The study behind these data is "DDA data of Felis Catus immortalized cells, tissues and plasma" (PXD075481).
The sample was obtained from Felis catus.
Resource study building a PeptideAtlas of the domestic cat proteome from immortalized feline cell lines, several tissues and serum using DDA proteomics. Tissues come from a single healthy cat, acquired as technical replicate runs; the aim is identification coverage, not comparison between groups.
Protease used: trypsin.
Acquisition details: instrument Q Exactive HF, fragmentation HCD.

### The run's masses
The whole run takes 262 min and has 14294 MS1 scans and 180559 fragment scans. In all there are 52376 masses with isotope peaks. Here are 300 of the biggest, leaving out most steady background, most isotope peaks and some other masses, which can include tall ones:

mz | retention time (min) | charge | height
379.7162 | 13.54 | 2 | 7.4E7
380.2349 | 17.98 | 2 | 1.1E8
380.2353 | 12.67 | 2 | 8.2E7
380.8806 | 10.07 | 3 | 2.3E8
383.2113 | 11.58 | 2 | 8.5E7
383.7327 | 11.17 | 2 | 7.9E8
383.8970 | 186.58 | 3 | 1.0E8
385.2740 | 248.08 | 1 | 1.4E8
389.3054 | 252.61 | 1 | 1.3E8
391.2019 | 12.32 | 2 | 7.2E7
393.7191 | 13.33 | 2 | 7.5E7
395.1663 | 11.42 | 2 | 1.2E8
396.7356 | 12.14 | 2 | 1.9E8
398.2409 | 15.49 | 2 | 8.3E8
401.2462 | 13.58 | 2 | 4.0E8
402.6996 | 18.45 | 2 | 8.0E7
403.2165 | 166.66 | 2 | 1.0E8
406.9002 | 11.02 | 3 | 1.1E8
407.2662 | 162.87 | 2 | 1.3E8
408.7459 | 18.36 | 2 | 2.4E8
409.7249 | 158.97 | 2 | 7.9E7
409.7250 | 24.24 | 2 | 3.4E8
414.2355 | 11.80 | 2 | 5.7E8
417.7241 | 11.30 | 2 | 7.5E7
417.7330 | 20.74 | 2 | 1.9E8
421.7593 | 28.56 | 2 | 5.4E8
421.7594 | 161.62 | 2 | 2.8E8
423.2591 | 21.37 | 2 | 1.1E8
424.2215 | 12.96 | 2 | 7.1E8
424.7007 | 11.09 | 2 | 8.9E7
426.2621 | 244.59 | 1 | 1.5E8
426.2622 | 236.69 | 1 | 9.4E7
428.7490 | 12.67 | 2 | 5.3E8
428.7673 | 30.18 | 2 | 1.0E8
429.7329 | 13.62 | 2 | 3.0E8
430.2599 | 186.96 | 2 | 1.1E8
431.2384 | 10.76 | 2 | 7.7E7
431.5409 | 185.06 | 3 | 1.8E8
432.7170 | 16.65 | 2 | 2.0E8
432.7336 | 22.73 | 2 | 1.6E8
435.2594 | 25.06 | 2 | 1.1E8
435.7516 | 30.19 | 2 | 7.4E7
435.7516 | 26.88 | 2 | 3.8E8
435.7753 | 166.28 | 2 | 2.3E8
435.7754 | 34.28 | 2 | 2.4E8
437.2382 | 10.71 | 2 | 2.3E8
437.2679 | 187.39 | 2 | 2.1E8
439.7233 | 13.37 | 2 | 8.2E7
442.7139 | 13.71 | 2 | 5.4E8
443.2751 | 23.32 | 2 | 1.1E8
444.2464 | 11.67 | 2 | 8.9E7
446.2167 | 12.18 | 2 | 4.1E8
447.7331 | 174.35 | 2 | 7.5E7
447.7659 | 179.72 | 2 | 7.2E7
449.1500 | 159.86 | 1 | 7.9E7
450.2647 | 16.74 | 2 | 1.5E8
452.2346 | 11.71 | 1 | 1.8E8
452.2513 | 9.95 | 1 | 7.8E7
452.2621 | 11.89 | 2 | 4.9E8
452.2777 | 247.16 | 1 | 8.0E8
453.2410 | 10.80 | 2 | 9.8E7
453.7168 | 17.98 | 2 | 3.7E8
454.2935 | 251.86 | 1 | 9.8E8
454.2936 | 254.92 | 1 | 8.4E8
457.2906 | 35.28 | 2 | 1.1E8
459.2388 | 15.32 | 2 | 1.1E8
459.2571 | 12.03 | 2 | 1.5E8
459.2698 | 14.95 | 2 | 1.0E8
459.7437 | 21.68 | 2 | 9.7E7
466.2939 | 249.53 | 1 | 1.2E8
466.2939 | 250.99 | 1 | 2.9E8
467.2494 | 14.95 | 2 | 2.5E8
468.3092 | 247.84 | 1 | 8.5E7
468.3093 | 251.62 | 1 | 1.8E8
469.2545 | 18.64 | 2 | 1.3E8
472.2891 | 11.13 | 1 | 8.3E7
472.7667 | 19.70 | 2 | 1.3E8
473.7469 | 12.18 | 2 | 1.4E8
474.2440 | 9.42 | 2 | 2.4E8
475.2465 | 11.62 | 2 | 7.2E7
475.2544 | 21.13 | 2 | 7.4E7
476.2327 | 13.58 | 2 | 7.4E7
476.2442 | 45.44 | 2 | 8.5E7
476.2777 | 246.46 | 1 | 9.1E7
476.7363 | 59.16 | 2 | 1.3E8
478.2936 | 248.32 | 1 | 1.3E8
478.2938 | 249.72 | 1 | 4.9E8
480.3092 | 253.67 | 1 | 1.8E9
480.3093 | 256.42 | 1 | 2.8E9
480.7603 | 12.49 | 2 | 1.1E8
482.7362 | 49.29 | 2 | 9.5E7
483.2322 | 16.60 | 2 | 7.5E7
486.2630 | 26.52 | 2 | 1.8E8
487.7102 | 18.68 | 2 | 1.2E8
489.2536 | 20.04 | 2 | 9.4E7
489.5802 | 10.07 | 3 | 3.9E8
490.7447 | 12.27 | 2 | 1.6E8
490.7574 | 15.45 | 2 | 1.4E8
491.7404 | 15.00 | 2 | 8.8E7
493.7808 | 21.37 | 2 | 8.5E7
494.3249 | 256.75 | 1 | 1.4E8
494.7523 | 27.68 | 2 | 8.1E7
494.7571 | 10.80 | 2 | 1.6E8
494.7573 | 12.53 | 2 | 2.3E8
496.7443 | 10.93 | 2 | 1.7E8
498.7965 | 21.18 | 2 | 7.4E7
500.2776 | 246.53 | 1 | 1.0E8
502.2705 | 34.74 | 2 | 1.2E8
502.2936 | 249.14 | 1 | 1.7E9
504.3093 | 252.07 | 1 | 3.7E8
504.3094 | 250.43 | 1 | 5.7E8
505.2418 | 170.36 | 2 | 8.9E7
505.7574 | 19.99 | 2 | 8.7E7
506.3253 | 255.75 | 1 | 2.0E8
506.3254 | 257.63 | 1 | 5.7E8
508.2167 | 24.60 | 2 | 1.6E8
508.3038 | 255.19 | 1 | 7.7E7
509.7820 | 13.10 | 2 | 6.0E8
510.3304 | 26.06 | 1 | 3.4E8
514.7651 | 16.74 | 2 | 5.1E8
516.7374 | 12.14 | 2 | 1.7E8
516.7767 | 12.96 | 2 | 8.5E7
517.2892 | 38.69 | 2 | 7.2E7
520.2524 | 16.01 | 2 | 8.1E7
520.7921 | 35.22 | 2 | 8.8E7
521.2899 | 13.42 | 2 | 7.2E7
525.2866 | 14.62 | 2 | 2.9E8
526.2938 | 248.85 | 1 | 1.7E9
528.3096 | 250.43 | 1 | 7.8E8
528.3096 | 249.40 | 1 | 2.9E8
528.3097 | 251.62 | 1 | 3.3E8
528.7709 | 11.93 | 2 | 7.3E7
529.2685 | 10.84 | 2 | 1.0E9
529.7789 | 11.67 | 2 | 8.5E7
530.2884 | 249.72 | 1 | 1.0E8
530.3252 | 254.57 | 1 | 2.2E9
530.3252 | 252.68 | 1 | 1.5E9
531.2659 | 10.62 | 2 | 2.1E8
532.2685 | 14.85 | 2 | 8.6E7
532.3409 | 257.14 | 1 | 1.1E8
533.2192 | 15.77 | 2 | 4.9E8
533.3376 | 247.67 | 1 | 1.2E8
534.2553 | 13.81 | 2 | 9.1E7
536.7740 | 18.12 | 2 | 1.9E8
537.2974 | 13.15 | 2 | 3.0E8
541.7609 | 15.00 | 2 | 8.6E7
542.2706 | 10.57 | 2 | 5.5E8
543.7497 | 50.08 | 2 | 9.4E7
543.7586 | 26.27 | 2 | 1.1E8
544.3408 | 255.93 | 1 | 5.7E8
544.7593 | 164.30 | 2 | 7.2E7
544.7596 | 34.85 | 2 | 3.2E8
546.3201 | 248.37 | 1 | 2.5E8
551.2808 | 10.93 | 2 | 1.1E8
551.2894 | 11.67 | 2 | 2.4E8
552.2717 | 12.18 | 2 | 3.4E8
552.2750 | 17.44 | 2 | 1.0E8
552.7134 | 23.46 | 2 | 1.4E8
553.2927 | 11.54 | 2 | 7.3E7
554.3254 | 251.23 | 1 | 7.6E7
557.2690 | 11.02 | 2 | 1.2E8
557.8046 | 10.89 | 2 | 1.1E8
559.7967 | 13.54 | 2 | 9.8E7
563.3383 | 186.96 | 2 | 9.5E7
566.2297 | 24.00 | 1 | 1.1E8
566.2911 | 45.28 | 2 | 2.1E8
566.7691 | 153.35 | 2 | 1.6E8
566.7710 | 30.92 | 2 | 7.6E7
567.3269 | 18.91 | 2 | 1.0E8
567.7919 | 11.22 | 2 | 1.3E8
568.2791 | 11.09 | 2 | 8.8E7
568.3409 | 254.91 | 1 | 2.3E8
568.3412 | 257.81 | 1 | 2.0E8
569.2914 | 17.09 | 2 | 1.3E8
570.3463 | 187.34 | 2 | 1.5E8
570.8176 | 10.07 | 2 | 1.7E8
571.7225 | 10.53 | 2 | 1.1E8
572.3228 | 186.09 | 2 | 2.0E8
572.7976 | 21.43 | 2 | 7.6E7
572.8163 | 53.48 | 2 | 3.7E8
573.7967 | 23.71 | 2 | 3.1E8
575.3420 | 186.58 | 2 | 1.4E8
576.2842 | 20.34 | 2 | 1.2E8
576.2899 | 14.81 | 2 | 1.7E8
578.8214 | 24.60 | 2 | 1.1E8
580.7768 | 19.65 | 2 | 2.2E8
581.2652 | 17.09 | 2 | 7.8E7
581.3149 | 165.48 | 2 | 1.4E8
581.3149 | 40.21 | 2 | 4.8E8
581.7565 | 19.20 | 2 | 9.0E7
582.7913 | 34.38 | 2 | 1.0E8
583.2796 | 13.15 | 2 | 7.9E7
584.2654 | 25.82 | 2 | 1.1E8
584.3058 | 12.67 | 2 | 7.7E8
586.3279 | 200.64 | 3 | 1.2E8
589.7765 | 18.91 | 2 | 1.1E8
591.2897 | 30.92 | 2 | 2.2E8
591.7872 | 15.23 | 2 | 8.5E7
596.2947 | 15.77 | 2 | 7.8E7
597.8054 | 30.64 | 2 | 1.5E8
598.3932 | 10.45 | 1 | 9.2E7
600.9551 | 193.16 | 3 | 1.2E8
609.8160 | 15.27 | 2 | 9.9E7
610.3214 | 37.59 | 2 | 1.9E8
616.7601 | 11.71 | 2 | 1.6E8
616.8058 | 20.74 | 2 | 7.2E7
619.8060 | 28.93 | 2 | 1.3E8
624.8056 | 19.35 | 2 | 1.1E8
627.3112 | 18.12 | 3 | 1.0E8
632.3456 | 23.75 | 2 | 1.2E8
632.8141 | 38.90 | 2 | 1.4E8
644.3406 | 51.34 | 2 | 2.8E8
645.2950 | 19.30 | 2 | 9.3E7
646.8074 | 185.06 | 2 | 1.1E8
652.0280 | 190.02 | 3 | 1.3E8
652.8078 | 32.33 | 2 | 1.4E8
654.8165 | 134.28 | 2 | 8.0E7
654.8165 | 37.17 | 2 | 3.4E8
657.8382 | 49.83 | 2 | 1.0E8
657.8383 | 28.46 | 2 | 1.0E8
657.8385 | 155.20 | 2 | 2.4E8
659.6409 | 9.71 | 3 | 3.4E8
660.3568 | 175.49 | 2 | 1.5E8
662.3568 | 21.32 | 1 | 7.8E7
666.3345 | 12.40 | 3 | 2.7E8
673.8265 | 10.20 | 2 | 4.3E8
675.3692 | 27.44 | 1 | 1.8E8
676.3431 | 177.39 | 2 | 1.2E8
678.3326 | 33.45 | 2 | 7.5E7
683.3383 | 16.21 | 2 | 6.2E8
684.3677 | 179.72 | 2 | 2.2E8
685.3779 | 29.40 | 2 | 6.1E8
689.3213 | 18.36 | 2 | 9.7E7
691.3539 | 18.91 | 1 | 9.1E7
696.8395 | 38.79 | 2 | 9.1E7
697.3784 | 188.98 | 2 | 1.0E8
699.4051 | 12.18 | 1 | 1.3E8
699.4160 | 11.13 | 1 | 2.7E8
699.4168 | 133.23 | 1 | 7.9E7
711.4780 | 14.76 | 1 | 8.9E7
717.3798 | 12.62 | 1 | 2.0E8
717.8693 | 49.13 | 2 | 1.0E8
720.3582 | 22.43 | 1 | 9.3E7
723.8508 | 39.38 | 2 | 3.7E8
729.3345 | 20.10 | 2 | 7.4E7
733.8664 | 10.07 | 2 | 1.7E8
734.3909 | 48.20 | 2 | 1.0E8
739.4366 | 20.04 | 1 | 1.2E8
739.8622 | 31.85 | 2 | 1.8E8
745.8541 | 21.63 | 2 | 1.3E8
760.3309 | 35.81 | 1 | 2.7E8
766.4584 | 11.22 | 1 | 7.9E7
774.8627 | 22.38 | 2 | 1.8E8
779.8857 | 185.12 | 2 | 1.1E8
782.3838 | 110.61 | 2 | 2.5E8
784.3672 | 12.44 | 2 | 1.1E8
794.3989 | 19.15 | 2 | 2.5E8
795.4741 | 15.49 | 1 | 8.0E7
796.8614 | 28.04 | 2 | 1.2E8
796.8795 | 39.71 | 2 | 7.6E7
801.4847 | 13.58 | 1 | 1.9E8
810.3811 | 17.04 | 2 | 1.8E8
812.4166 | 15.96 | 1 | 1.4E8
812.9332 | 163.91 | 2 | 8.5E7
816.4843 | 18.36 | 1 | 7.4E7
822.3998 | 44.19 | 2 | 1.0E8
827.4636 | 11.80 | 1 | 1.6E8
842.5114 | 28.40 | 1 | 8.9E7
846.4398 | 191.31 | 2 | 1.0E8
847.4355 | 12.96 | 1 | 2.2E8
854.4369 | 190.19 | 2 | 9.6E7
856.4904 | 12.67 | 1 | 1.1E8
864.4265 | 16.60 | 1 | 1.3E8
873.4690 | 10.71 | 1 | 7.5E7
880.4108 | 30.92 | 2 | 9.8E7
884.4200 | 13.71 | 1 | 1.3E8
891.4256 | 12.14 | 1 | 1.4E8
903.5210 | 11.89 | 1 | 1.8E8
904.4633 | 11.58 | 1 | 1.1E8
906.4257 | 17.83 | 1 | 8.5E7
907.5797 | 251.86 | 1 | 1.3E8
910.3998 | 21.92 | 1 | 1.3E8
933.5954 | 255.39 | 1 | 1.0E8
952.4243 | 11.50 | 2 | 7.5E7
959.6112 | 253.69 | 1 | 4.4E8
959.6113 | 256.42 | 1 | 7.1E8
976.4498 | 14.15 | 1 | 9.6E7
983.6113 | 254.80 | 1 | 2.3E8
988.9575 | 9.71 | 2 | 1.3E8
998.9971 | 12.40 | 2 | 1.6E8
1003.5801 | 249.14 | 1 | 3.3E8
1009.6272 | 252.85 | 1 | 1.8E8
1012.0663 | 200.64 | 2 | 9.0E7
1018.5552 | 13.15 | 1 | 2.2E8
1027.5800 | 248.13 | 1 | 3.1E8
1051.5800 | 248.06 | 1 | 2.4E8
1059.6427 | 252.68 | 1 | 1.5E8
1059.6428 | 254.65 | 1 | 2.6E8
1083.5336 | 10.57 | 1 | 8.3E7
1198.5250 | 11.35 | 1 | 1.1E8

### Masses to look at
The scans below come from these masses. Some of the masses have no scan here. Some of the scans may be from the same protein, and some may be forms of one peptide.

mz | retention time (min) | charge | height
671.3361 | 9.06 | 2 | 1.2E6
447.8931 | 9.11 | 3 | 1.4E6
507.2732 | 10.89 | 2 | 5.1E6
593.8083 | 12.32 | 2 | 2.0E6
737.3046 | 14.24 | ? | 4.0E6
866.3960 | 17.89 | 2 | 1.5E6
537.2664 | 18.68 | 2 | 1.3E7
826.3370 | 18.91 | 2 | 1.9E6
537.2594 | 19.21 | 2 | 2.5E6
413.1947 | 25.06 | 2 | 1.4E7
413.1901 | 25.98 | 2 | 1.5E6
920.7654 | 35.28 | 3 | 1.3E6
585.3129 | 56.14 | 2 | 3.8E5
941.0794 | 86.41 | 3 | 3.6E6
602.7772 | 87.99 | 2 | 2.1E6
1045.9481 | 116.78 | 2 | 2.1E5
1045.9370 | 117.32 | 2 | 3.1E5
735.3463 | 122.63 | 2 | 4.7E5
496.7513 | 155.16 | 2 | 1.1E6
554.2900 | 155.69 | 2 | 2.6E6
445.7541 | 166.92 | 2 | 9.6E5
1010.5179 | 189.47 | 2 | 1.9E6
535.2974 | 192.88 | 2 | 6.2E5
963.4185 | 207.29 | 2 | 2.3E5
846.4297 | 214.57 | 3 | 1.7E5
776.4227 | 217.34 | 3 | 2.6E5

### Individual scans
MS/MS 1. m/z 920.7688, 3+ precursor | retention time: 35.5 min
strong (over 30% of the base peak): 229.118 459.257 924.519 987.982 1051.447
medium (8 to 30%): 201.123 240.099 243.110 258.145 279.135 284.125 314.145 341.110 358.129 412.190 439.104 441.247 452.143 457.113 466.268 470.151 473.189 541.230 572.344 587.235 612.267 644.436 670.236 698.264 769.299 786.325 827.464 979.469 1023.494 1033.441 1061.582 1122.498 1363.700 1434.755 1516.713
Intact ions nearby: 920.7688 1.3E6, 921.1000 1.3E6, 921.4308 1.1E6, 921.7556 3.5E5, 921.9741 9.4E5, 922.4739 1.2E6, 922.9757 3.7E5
Best match: VEEDNQAPGEQEASNTHPPASLPSQK
Probability: 0.99
Peak labels: y4 = 459.26; y5 = 572.34; y8 = 827.46; y9 = 924.52; y10 = 1061.58; y13 = 1363.70; y14 = 1434.76; y19^2 = 987.98; y20^2 = 1023.49; b2 = 229.12; b4 = 473.19; b5 = 587.24; b7 = 786.33; b20^2 = 1051.45; y2-17 = 258.15; y4-18 = 441.25; y19-17^2 = 979.47; b6-17 = 698.26; b7-17 = 769.30; a2 = 201.12; internal NQ = 243.11; internal PGE = 284.13; internal NQA = 314.15; internal PPASL = 466.27; internal PGEQE = 541.23; internal PGEQEA = 612.27

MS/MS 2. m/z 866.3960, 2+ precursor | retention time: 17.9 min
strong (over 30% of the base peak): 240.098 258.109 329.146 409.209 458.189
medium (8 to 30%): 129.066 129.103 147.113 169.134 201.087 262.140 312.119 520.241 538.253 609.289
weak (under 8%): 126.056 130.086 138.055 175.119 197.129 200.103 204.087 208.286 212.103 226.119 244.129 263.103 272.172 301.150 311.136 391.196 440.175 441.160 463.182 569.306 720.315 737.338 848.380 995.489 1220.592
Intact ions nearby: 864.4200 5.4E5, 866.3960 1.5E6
Best match: GAGDPGGPGAGSGPGAPAEPR
Probability: 0.90
Peak labels: y1 = 175.12; y2 = 272.17; y5 = 569.31; y11 = 995.49; y14 = 1220.59; b2 = 129.07

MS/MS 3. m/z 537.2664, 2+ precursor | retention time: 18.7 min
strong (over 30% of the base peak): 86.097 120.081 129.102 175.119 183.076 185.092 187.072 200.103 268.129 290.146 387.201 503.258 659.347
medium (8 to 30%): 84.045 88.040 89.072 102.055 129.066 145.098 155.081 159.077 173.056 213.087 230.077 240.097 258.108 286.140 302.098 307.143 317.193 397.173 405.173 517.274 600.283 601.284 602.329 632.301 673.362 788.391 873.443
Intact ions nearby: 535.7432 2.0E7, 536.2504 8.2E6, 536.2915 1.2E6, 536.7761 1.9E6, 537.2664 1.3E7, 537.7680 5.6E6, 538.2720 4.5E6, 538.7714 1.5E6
Best match: (+42.01)-AATEGVGEAAR
Probability: 0.99
Peak labels: y1 = 175.12; y3 = 317.19; y5 = 503.26; y6 = 602.33; y7 = 659.35; y8 = 788.39; b2 = 185.09; b3 = 286.14; b3-18 = 268.13; b4-18 = 397.17; internal GEA-18 = 240.10; internal GEA = 258.11; immonium E-18 = 84.05; immonium E = 102.06

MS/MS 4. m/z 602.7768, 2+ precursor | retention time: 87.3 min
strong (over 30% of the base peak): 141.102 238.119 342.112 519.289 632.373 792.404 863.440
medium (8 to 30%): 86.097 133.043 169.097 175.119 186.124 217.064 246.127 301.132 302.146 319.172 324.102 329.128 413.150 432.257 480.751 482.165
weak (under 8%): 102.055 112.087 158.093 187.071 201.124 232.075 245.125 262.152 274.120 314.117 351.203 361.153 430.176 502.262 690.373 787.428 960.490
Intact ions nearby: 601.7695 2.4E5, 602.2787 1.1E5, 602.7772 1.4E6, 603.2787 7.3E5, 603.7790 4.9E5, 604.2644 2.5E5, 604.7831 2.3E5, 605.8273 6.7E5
Best match: C(+39.99)TPAC(+57.02)ISLGSR
Probability: 0.75
Peak labels: y1 = 175.12; y2 = 262.15; y3 = 319.17; y4 = 432.26; y5 = 519.29; y6 = 632.37; y7 = 792.40; y8 = 863.44; y9 = 960.49; y9^2 = 480.75; b3 = 342.11; b4 = 413.15; y1-17 = 158.09; y2-17 = 245.13; y3-17 = 302.15; y5-17 = 502.26; b3-18 = 324.10; a2 = 217.06; a3 = 314.12; internal PA-28 = 141.10; internal PA = 169.10; internal IS = 201.12; internal AC(+57.02) = 232.08; internal C(+57.02)I-28 = 246.13; internal C(+57.02)I = 274.12; internal PAC(+57.02) = 329.13; internal C(+57.02)IS = 361.15; internal TPAC(+57.02) = 430.18; immonium L/I = 86.10; immonium R-17 = 112.09; immonium C(cam) = 133.04

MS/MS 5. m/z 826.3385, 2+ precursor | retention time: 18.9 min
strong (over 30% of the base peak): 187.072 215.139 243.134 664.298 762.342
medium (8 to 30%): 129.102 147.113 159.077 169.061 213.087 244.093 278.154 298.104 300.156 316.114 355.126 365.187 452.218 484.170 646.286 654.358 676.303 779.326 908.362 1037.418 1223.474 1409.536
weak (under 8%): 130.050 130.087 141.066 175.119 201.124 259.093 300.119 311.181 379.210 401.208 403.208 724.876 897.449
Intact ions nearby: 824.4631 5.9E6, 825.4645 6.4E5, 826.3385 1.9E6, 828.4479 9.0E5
Best match: LEGEGEEEDPDSSMK
Probability: 0.99
Peak labels: y1 = 147.11; y2 = 278.15; y3 = 365.19; y4 = 452.22; y6 = 664.30; y7 = 779.33; y8 = 908.36; y9 = 1037.42; y11 = 1223.47; y13 = 1409.54; b2 = 243.13; b3 = 300.16; y1-18 = 129.10; y1-17 = 130.09; y6-18 = 646.29; a2 = 215.14; internal EG-28 = 159.08; internal EG-18 = 169.06; internal EG = 187.07; internal DP = 213.09; internal GEG = 244.09; internal EE = 259.09; internal EGE-18 = 298.10; internal PDS = 300.12; internal EGE = 316.11

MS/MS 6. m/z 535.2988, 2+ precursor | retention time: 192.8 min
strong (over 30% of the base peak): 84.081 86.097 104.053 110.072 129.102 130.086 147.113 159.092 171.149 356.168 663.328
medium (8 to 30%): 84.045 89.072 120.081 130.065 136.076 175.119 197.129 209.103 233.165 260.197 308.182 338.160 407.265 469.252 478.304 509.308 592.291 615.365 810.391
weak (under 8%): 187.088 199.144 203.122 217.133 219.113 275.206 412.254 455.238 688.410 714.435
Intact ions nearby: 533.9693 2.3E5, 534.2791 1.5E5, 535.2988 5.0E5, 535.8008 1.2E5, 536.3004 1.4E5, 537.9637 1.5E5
Best match: (-17.03)-QLMVHAFIK
Probability: 0.99
Peak labels: y1 = 147.11; y2 = 260.20; y3 = 407.27; y4 = 478.30; y5 = 615.37; y5^2 = 308.18; y6 = 714.44; b3 = 356.17; b4 = 455.24; b5 = 592.29; b6 = 663.33; b7 = 810.39; y1-18 = 129.10; y1-17 = 130.09; a1 = 84.05; a2 = 197.13; internal HA = 209.10; internal AF = 219.11; immonium K-17 = 84.08; immonium L/I = 86.10; immonium M = 104.05; immonium H = 110.07; immonium F = 120.08

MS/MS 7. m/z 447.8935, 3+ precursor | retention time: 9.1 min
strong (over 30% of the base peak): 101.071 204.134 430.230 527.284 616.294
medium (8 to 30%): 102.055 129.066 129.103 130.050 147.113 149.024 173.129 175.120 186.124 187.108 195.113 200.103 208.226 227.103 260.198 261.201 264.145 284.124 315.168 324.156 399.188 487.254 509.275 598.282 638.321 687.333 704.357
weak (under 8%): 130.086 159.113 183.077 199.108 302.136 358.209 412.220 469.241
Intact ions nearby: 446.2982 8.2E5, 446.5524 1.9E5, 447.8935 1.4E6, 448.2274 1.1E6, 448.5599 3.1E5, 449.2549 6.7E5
Best match: KTGAEEAQPPEGK
Probability: 0.99
Peak labels: y1 = 147.11; y2 = 204.13; y4 = 430.23; y5 = 527.28; y5^2 = 264.15; b4 = 358.21; b5 = 487.25; b6 = 616.29; b7 = 687.33; b12^2 = 598.28; y1-18 = 129.10; y1-17 = 130.09; y2-18 = 186.12; y2-17 = 187.11; y3-18 = 315.17; y4-18 = 412.22; y5-18 = 509.28; y6-17 = 638.32; b5-18 = 469.24; internal GA = 129.07; internal PP = 195.11; internal PE-28 = 199.11; internal AQ = 200.10; internal PE = 227.10; internal PEG = 284.12; internal PPE = 324.16; immonium Q = 101.07; immonium E = 102.06

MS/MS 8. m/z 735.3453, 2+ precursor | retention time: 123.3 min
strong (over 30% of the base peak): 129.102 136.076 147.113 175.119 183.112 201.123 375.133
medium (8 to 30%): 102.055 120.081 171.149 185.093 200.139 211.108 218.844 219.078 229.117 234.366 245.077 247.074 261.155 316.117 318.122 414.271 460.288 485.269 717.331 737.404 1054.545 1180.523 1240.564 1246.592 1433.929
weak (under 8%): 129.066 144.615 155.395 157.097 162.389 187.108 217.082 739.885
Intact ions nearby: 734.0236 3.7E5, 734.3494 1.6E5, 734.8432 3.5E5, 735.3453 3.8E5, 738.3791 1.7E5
Best match: unidentified

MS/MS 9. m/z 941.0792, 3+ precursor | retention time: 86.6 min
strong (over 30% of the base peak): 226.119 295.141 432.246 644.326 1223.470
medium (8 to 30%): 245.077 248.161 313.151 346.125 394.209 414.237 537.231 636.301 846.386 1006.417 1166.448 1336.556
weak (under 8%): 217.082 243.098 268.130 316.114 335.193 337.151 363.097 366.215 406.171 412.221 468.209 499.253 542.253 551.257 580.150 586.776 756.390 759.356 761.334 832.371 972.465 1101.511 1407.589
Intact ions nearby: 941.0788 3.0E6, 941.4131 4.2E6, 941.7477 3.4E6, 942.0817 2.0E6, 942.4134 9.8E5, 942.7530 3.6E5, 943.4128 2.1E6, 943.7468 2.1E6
Best match: (+42.01)-AEPQSVSSGLTDEAALGC(+57.02)C(+57.02)SDPDPSTK
Probability: 0.99
Peak labels: y2 = 248.16; y3 = 335.19; y4 = 432.25; y6 = 644.33; y7 = 759.36; y8 = 846.39; y9 = 1006.42; y10 = 1166.45; y11 = 1223.47; y12 = 1336.56; y13 = 1407.59; b2 = 243.10; b4 = 468.21; y4-18 = 414.24; b5-18 = 537.23; b6-18 = 636.30; internal TD = 217.08; internal PQ = 226.12; internal DE = 245.08; internal PQS-18 = 295.14; internal PQS = 313.15; internal DEA = 316.11; internal TDE = 346.13; internal C(+57.02)SD = 363.10; internal PQSV = 412.22; internal PQSVS = 499.25

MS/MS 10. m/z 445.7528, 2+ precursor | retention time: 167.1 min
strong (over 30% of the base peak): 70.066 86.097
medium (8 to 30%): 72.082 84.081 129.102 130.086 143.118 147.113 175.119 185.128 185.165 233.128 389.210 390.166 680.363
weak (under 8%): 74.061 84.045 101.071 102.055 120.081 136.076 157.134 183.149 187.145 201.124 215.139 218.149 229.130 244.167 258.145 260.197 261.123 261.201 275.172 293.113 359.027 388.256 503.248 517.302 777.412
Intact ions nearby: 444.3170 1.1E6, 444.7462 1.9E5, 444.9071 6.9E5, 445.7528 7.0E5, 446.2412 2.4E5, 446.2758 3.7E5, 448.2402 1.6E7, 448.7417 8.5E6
Best match: LPYELQK
Probability: 0.99
Peak labels: y1 = 147.11; y2 = 275.17; y3 = 388.26; y4 = 517.30; y5 = 680.36; y6 = 777.41; y6^2 = 389.21; b4 = 503.25; y1-18 = 129.10; y1-17 = 130.09; y2-17 = 258.15; a2 = 183.15; internal PY-28 = 233.13; internal PY = 261.12; internal YE = 293.11; internal PYE = 390.17; immonium P = 70.07; immonium E-18 = 84.05; immonium K-17 = 84.08; immonium L/I = 86.10; immonium Q = 101.07; immonium E = 102.06; immonium Y = 136.08

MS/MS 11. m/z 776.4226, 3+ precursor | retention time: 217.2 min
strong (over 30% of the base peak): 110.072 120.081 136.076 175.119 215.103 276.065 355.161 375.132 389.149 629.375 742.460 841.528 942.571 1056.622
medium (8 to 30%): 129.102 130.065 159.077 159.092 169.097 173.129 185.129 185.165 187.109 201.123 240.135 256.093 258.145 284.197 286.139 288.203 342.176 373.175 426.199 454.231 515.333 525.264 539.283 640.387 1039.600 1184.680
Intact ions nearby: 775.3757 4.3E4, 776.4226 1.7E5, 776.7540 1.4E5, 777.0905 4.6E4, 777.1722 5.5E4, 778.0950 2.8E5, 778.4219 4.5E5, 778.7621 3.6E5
Best match: VDASVALVC(+57.02)DLQNTVINNLIR
Probability: 0.99
Peak labels: y1 = 175.12; y2 = 288.20; y4 = 515.33; y5 = 629.38; y6 = 742.46; y7 = 841.53; y8 = 942.57; y9 = 1056.62; y10 = 1184.68; b2 = 215.10; b3 = 286.14; b4 = 373.18; y9-17 = 1039.60; y11-18^2 = 640.39; b4-18 = 355.16; b5-18 = 454.23; b6-18 = 525.26; a2 = 187.11; a3 = 258.15; internal AS = 159.08; internal TV-28 = 173.13; internal AL = 185.13; internal TV = 201.12; internal C(+57.02)D = 276.07; internal VAL = 284.20; internal INN = 342.18; internal VC(+57.02)D = 375.13; internal C(+57.02)DL = 389.15

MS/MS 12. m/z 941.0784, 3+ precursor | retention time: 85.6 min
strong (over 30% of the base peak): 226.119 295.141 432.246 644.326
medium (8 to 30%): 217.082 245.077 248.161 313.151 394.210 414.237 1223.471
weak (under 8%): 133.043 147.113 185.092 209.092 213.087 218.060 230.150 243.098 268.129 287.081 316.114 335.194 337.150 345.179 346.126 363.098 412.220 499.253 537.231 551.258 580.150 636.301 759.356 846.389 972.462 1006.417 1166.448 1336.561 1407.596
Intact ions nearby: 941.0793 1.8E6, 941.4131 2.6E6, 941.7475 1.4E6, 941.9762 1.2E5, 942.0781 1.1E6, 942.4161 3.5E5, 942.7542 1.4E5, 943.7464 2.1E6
The same precursor as scan 9. Shared peaks include that scan's y6, y7, y8, y9, y10, y11, y12 and y13.
Best match: (+42.01)-AEPQSVSSGLTDEAALGC(+57.02)C(+57.02)SDPDPSTK
Probability: 0.99
Peak labels: y1 = 147.11; y2 = 248.16; y3 = 335.19; y4 = 432.25; y6 = 644.33; y7 = 759.36; y8 = 846.39; y9 = 1006.42; y10 = 1166.45; y11 = 1223.47; y12 = 1336.56; y13 = 1407.60; b2 = 243.10; y2-18 = 230.15; y4-18 = 414.24; b5-18 = 537.23; b6-18 = 636.30; internal PS = 185.09; internal DP = 213.09; internal TD = 217.08; internal GC(+57.02) = 218.06; internal PQ = 226.12; internal DE = 245.08; internal PQS-18 = 295.14; internal PQS = 313.15; internal DEA = 316.11; internal SSGL = 345.18; internal TDE = 346.13; internal C(+57.02)SD = 363.10; internal PQSV = 412.22; internal PQSVS = 499.25; immonium C(cam) = 133.04

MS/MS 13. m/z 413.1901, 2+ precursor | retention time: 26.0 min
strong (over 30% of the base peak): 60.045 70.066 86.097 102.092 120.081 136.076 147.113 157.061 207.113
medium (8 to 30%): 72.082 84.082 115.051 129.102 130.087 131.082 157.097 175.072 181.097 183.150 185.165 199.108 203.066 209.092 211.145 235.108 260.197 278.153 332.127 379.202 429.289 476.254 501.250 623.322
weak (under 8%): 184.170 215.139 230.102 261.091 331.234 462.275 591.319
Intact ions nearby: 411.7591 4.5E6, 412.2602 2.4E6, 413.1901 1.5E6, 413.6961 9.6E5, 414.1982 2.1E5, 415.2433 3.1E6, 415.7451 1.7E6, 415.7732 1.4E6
Best match: SDFPTMK
Probability: 0.99
Peak labels: y1 = 147.11; y2 = 278.15; y3 = 379.20; y4 = 476.25; y5 = 623.32; b2 = 203.07; y1-18 = 129.10; y1-17 = 130.09; b3-18 = 332.13; a1 = 60.05; a2 = 175.07; internal PT-18 = 181.10; internal PT = 199.11; immonium P = 70.07; immonium K-17 = 84.08; immonium F = 120.08

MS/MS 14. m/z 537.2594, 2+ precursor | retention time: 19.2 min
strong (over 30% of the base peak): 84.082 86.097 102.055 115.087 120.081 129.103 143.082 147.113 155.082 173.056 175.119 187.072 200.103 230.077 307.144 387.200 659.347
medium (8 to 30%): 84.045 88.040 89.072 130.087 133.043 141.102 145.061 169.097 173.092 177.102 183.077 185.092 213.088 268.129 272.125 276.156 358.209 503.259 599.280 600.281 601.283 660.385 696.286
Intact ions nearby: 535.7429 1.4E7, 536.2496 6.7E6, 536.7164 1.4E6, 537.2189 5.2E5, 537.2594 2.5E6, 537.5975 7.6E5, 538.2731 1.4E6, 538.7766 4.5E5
The same precursor as scan 3. Shared peaks include that scan's b2, y1, y5 and y7.
Best match: (+42.01)-AATEGVGEAAR
Probability: 0.75
Could also be: DGVKTEHC(+57.02)K (prob. 0.05)
The fragments do not clearly separate these candidates.
Peak labels (top candidate): y1 = 175.12; y5 = 503.26; y7 = 659.35; b2 = 185.09; b3-18 = 268.13; immonium E-18 = 84.05; immonium E = 102.06

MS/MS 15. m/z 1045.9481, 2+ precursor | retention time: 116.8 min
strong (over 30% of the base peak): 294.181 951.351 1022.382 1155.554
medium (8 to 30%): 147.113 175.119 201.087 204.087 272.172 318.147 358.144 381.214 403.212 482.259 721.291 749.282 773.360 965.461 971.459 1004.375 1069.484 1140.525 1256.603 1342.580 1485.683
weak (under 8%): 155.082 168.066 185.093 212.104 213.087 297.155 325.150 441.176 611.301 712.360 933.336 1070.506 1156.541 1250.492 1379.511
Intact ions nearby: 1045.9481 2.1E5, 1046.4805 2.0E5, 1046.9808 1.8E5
Best match: (-17.03)-QNVDGDHSDAPMETETSFK
Probability: 0.99
Peak labels: y1 = 147.11; y2 = 294.18; y3 = 381.21; y4 = 482.26; y5 = 611.30; y6 = 712.36; y9 = 1069.48; y10 = 1140.53; y12 = 1342.58; b3 = 325.15; b7 = 749.28; b9 = 951.35; b10 = 1022.38; b12 = 1250.49; b13 = 1379.51; b9-18 = 933.34; b10-18 = 1004.38; a3 = 297.16; a7 = 721.29; internal PME = 358.14

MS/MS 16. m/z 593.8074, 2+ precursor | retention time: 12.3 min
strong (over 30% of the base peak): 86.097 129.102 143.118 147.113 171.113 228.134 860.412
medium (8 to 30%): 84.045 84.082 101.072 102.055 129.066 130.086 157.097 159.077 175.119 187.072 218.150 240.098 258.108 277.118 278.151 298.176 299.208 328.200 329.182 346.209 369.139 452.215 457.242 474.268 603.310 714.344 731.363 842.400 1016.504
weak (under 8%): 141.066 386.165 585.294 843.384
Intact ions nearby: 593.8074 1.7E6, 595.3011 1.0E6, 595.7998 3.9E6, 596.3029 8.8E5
Best match: GLGVEQEQQAK
Probability: 0.99
Peak labels: y1 = 147.11; y2 = 218.15; y3 = 346.21; y4 = 474.27; y5 = 603.31; y6 = 731.36; y7 = 860.41; y9 = 1016.50; b2 = 171.11; b3 = 228.13; y1-18 = 129.10; y1-17 = 130.09; y3-18 = 328.20; y3-17 = 329.18; y4-17 = 457.24; y6-17 = 714.34; y7-18 = 842.40; y7-17 = 843.38; a2 = 143.12; precursor-17^2 = 585.29; internal GV = 157.10; internal EQ-18 = 240.10; internal EQ = 258.11; internal QEQ = 386.17; immonium E-18 = 84.05; immonium K-17 = 84.08; immonium L/I = 86.10; immonium Q = 101.07; immonium E = 102.06

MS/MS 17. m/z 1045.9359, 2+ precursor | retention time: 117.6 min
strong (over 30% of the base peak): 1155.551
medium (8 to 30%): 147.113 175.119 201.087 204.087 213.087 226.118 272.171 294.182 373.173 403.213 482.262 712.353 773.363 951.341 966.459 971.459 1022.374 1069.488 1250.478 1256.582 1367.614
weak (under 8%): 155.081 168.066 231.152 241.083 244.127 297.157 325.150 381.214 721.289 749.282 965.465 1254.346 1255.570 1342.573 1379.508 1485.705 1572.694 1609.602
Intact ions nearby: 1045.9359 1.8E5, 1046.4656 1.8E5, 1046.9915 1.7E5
Same precursor as scan 15. Shared peaks include that scan's b13, y1, y2, y3, y4, y6, y9 and y12.
Best match: (-17.03)-QNVDGDHSDAPMETETSFK
Probability: 0.99
Peak labels: y1 = 147.11; y2 = 294.18; y3 = 381.21; y4 = 482.26; y6 = 712.35; y9 = 1069.49; y11 = 1255.57; y12 = 1342.57; b3 = 325.15; b7 = 749.28; b9 = 951.34; b10 = 1022.37; b12 = 1250.48; b13 = 1379.51; b15 = 1609.60; a3 = 297.16; a7 = 721.29
Further peaks fit a co-eluting peptide: ATAEFSTQTPSPTPASDMPR (2+, m/z 1046.47): y1 = 175.12; b3 = 244.13; y2 = 272.17; b4 = 373.17; y3 = 403.21; y7 = 773.36; y9 = 971.46; y11 = 1155.55; y14 = 1485.71

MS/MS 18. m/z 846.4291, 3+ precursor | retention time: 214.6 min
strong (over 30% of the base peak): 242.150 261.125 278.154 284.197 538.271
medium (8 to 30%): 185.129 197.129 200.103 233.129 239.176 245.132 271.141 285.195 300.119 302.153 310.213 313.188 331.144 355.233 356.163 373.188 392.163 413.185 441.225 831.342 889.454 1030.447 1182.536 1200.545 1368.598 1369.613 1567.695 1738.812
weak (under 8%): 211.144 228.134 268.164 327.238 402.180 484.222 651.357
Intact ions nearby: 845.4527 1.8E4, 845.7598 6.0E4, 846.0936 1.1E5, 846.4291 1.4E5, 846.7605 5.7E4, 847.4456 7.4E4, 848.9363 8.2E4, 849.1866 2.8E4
Best match: IGIAAQMLGLAQGC(+57.02)FDHTIPYMK picked at isotope +2
Probability: 0.85
Peak labels: y2 = 278.15; y3 = 441.23; y4 = 538.27; y5 = 651.36; y7 = 889.45; y11 = 1368.60; y13 = 1567.70; b3 = 284.20; b4 = 355.23; y2-17 = 261.13; a4 = 327.24; internal IA = 185.13; internal AQ = 200.10; internal IP = 211.14; internal GIA = 242.15; internal ML = 245.13; internal AAQ = 271.14; internal MLG = 302.15; internal LAQ = 313.19; internal AQM = 331.14; internal QML = 373.19; internal PYM = 392.16; internal AAQM = 402.18; y11 iso1 = 1369.61

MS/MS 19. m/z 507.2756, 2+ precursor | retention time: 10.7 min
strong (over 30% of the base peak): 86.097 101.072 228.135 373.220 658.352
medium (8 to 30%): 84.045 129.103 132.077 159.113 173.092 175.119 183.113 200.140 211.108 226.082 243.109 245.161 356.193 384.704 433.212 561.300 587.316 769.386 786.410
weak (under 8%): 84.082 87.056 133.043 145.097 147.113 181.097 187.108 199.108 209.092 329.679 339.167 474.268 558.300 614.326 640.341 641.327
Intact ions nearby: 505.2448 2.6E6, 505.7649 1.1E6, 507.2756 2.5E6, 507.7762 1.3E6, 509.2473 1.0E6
Best match: LNQPSTPTR
Probability: 0.99
Peak labels: y1 = 175.12; y3 = 373.22; y4 = 474.27; y5 = 561.30; y6 = 658.35; y6^2 = 329.68; y7 = 786.41; b2 = 228.14; b3 = 356.19; b6 = 641.33; y6-18 = 640.34; y7-17 = 769.39; y7-18^2 = 384.70; b2-17 = 211.11; b3-17 = 339.17; a2 = 200.14; internal TP-18 = 181.10; internal TP = 199.11; internal NQ = 243.11; immonium Q-17 = 84.05; immonium L/I = 86.10; immonium N = 87.06; immonium Q = 101.07

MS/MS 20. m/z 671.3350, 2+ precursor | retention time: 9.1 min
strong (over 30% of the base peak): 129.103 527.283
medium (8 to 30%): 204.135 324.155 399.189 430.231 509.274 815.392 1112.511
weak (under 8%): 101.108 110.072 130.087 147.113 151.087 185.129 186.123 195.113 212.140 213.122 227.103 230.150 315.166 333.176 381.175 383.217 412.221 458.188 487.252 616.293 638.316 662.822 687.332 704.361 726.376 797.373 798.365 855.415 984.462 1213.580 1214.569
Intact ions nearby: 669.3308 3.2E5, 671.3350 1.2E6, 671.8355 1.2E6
Same neutral mass as scan 7, at another charge and at about the same time. Shared peaks include that scan's b5, b6, b7, y1, y2, y4 and y5.
Best match: KTGAEEAQPPEGK
Probability: 0.99
Peak labels: y1 = 147.11; y2 = 204.14; y3 = 333.18; y4 = 430.23; y5 = 527.28; y7 = 726.38; y8 = 855.42; y9 = 984.46; y11 = 1112.51; y12 = 1213.58; b2 = 230.15; b5 = 487.25; b6 = 616.29; b7 = 687.33; b8 = 815.39; y1-18 = 129.10; y1-17 = 130.09; y2-18 = 186.12; y3-18 = 315.17; y4-18 = 412.22; y5-18 = 509.27; y6-17 = 638.32; b2-18 = 212.14; b2-17 = 213.12; b8-18 = 797.37; b8-17 = 798.37; b8-18^2 = 399.19; a1 = 101.11; precursor-17^2 = 662.82; internal PP = 195.11; internal PE = 227.10; internal PPE = 324.16; internal PPEG = 381.18; internal EEAQ = 458.19

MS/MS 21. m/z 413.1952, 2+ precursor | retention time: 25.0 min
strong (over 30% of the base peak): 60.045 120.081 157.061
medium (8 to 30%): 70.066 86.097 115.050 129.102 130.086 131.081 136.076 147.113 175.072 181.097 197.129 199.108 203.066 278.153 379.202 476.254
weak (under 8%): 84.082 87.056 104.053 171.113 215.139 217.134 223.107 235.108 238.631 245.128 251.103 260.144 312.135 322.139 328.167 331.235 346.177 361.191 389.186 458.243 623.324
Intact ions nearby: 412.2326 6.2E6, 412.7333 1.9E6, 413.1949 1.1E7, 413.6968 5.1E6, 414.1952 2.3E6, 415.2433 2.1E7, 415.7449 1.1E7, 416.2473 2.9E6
Same precursor as scan 13. The peaks in common include scan 13's b2, y1, y2, y3, y4 and y5.
Best match: SDFPTMK
Probability: 0.99
Peak labels: y1 = 147.11; y2 = 278.15; y3 = 379.20; y4 = 476.25; y4^2 = 238.63; y5 = 623.32; b2 = 203.07; y1-18 = 129.10; y1-17 = 130.09; y2-18 = 260.14; y3-18 = 361.19; y4-18 = 458.24; a1 = 60.05; a2 = 175.07; a3 = 322.14; internal PT-28 = 171.11; internal PT-18 = 181.10; internal PT = 199.11; internal FP-28 = 217.13; internal FP = 245.13; internal FPT-18 = 328.17; internal FPT = 346.18; immonium P = 70.07; immonium K-17 = 84.08; immonium M = 104.05; immonium F = 120.08

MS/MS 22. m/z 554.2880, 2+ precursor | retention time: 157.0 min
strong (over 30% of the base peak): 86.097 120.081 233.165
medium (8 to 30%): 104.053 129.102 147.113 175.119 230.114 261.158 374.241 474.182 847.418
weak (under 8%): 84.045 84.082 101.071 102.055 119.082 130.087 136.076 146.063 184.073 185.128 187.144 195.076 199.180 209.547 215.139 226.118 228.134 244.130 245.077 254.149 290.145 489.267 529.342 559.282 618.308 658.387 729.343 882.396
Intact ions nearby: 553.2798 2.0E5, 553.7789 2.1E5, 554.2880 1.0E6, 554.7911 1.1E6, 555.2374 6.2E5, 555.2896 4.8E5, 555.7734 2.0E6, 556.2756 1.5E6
Best match: FITQEDLNK
Probability: 0.99
Peak labels: y1 = 147.11; y3 = 374.24; y4 = 489.27; y5 = 618.31; b2 = 261.16; b7 = 847.42; y1-18 = 129.10; y1-17 = 130.09; y2-17 = 244.13; y6-17 = 729.34; a2 = 233.17; internal IT-28 = 187.14; internal IT = 215.14; internal LN = 228.13; internal TQ = 230.11; internal ED = 245.08; internal TQED = 474.18; immonium E-18 = 84.05; immonium K-17 = 84.08; immonium L/I = 86.10; immonium Q = 101.07; immonium E = 102.06; immonium F = 120.08

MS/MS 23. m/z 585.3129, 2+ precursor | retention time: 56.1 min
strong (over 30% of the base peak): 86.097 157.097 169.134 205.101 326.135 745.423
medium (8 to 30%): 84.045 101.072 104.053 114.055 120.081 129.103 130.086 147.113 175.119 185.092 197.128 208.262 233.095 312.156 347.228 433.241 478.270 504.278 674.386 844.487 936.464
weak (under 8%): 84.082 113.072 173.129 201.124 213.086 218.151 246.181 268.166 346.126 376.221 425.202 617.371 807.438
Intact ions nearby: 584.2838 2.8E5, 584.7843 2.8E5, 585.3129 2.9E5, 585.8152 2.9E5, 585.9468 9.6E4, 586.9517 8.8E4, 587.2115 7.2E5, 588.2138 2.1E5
Best match: (+42.01)-ADPVAGIAGSAAK
Probability: 0.99
Peak labels: y1 = 147.11; y2 = 218.15; y4 = 376.22; y5 = 433.24; y6 = 504.28; y8 = 674.39; y9 = 745.42; y10 = 844.49; b1 = 114.06; b3 = 326.14; b4 = 425.20; y1-18 = 129.10; y1-17 = 130.09; y2-17 = 201.12; internal PVA = 268.17; internal DPV = 312.16; immonium K-17 = 84.08; immonium L/I = 86.10

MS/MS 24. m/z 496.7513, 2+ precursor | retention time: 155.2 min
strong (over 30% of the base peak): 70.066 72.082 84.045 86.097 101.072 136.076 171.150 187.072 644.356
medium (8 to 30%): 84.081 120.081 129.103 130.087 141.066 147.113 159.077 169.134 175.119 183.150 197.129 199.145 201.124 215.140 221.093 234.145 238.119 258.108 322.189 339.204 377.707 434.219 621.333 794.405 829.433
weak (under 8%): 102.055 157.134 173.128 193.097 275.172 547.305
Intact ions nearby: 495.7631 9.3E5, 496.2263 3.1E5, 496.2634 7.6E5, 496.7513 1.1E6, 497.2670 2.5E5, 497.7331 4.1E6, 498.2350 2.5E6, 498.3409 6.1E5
Best match: YGQPIQMR
Probability: 0.99
Peak labels: y1 = 175.12; y3 = 434.22; y4 = 547.31; y5 = 644.36; y7 = 829.43; b2 = 221.09; a2 = 193.10; internal QPI = 339.20; immonium P = 70.07; immonium Q-17 = 84.05; immonium L/I = 86.10; immonium Q = 101.07; immonium Y = 136.08

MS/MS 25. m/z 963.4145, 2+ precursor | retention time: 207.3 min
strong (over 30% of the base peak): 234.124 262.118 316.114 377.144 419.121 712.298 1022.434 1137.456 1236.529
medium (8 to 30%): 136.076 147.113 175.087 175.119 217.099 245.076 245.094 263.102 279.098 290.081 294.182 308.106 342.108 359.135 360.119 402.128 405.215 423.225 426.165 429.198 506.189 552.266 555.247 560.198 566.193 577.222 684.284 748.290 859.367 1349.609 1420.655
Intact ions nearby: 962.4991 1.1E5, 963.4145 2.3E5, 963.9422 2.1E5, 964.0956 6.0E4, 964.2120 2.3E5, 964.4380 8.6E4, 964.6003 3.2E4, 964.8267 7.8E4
Best match: NFDEALVDYFC(+57.02)EEFK
Probability: 0.99
Peak labels: y1 = 147.11; y2 = 294.18; y3 = 423.23; y4 = 552.27; y5 = 712.30; y6 = 859.37; y7 = 1022.43; y8 = 1137.46; y9 = 1236.53; y10 = 1349.61; y11 = 1420.66; b2 = 262.12; b3 = 377.14; b4 = 506.19; b5 = 577.22; y3-18 = 405.22; b2-17 = 245.09; b3-18 = 359.14; b3-17 = 360.12; b5-17 = 560.20; a2 = 234.12; internal DE = 245.08; internal FD = 263.10; internal DY = 279.10; internal C(+57.02)E = 290.08; internal FC(+57.02) = 308.11; internal DEA = 316.11; internal C(+57.02)EE = 419.12; internal DYF = 426.17; internal DEAL = 429.20; internal FC(+57.02)EE = 566.19; immonium Y = 136.08

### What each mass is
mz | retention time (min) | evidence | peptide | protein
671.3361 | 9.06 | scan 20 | KTGAEEAQPPEGK | CHGA
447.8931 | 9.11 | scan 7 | KTGAEEAQPPEGK | CHGA
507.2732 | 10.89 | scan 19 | LNQPSTPTR | a variant or close relative of MAP2K1
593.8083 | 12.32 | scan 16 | GLGVEQEQQAK | CHGA
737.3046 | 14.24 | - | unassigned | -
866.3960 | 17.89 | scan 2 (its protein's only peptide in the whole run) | GAGDPGGPGAGSGPGAPAEPR | MEGF8 (rests on one peptide)
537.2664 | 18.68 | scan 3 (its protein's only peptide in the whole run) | (+42.01)-AATEGVGEAAR | FNTA (rests on one peptide)
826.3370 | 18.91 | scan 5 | LEGEGEEEDPDSSMK | CHGA
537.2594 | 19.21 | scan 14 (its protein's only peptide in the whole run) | (+42.01)-AATEGVGEAAR (uncertain) | FNTA, if the peptide is right (rests on one peptide)
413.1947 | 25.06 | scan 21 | SDFPTMK | GLO1
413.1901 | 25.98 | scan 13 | SDFPTMK | GLO1
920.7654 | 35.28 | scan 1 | VEEDNQAPGEQEASNTHPPASLPSQK | CHGA
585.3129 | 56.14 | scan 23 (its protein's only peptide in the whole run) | (+42.01)-ADPVAGIAGSAAK | GAS2L1 (rests on one peptide)
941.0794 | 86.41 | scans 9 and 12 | (+42.01)-AEPQSVSSGLTDEAALGC(+57.02)C(+57.02)SDPDPSTK | GLO1
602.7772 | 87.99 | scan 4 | C(+39.99)TPAC(+57.02)ISLGSR (uncertain) | HSPA4L, if the peptide is right
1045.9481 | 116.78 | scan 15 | (-17.03)-QNVDGDHSDAPMETETSFK | HSPA4L
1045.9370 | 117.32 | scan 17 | (-17.03)-QNVDGDHSDAPMETETSFK | HSPA4L
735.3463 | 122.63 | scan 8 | unassigned | -
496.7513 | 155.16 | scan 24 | YGQPIQMR | HSPA4L
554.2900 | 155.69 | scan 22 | FITQEDLNK | HSPA4L
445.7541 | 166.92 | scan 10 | LPYELQK | HSPA4L
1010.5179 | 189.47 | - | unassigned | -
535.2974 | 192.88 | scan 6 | (-17.03)-QLMVHAFIK | MAP2K1
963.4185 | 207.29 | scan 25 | NFDEALVDYFC(+57.02)EEFK | HSPA4L
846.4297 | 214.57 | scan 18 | IGIAAQMLGLAQGC(+57.02)FDHTIPYMK picked at isotope +2 | ACADSB
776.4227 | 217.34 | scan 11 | VDASVALVC(+57.02)DLQNTVINNLIR | ACADSB

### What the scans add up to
- Scans 1, 5, 7, 16 and 20: 4 peptides of Chromogranin-A (CHGA, A0ABI7XNH4). These scans cover residues 225-250, 273-283, 341-353 and 419-433 of its 517 residues.
- Scans 6 and 19: 2 peptides of Dual specificity mitogen-activated protein kinase kinase 1 (MAP2K1, A0ABI7XTJ3) or of its close relatives.
- Scans 9, 12, 13 and 21: 2 peptides of Lactoylglutathione lyase (GLO1, A0ABI7ZTF7). These scans cover residues 2-28 and 61-67 of its 219 residues.
- Scans 10, 15, 17, 22, 24 and 25: 5 peptides of Heat shock protein family A (Hsp70) member 4 like (HSPA4L, A0ABI7XGG8). These scans cover residues 217-223, 365-379, 631-649, 773-781 and 815-822 of its 970 residues. Scan 4 may belong here too.
- Scans 11 and 18: 2 peptides of Short/branched chain specific acyl-CoA dehydrogenase, mitochondrial (ACADSB, A0ABI7X857). These scans cover residues 167-187 and 331-353 of its 468 residues.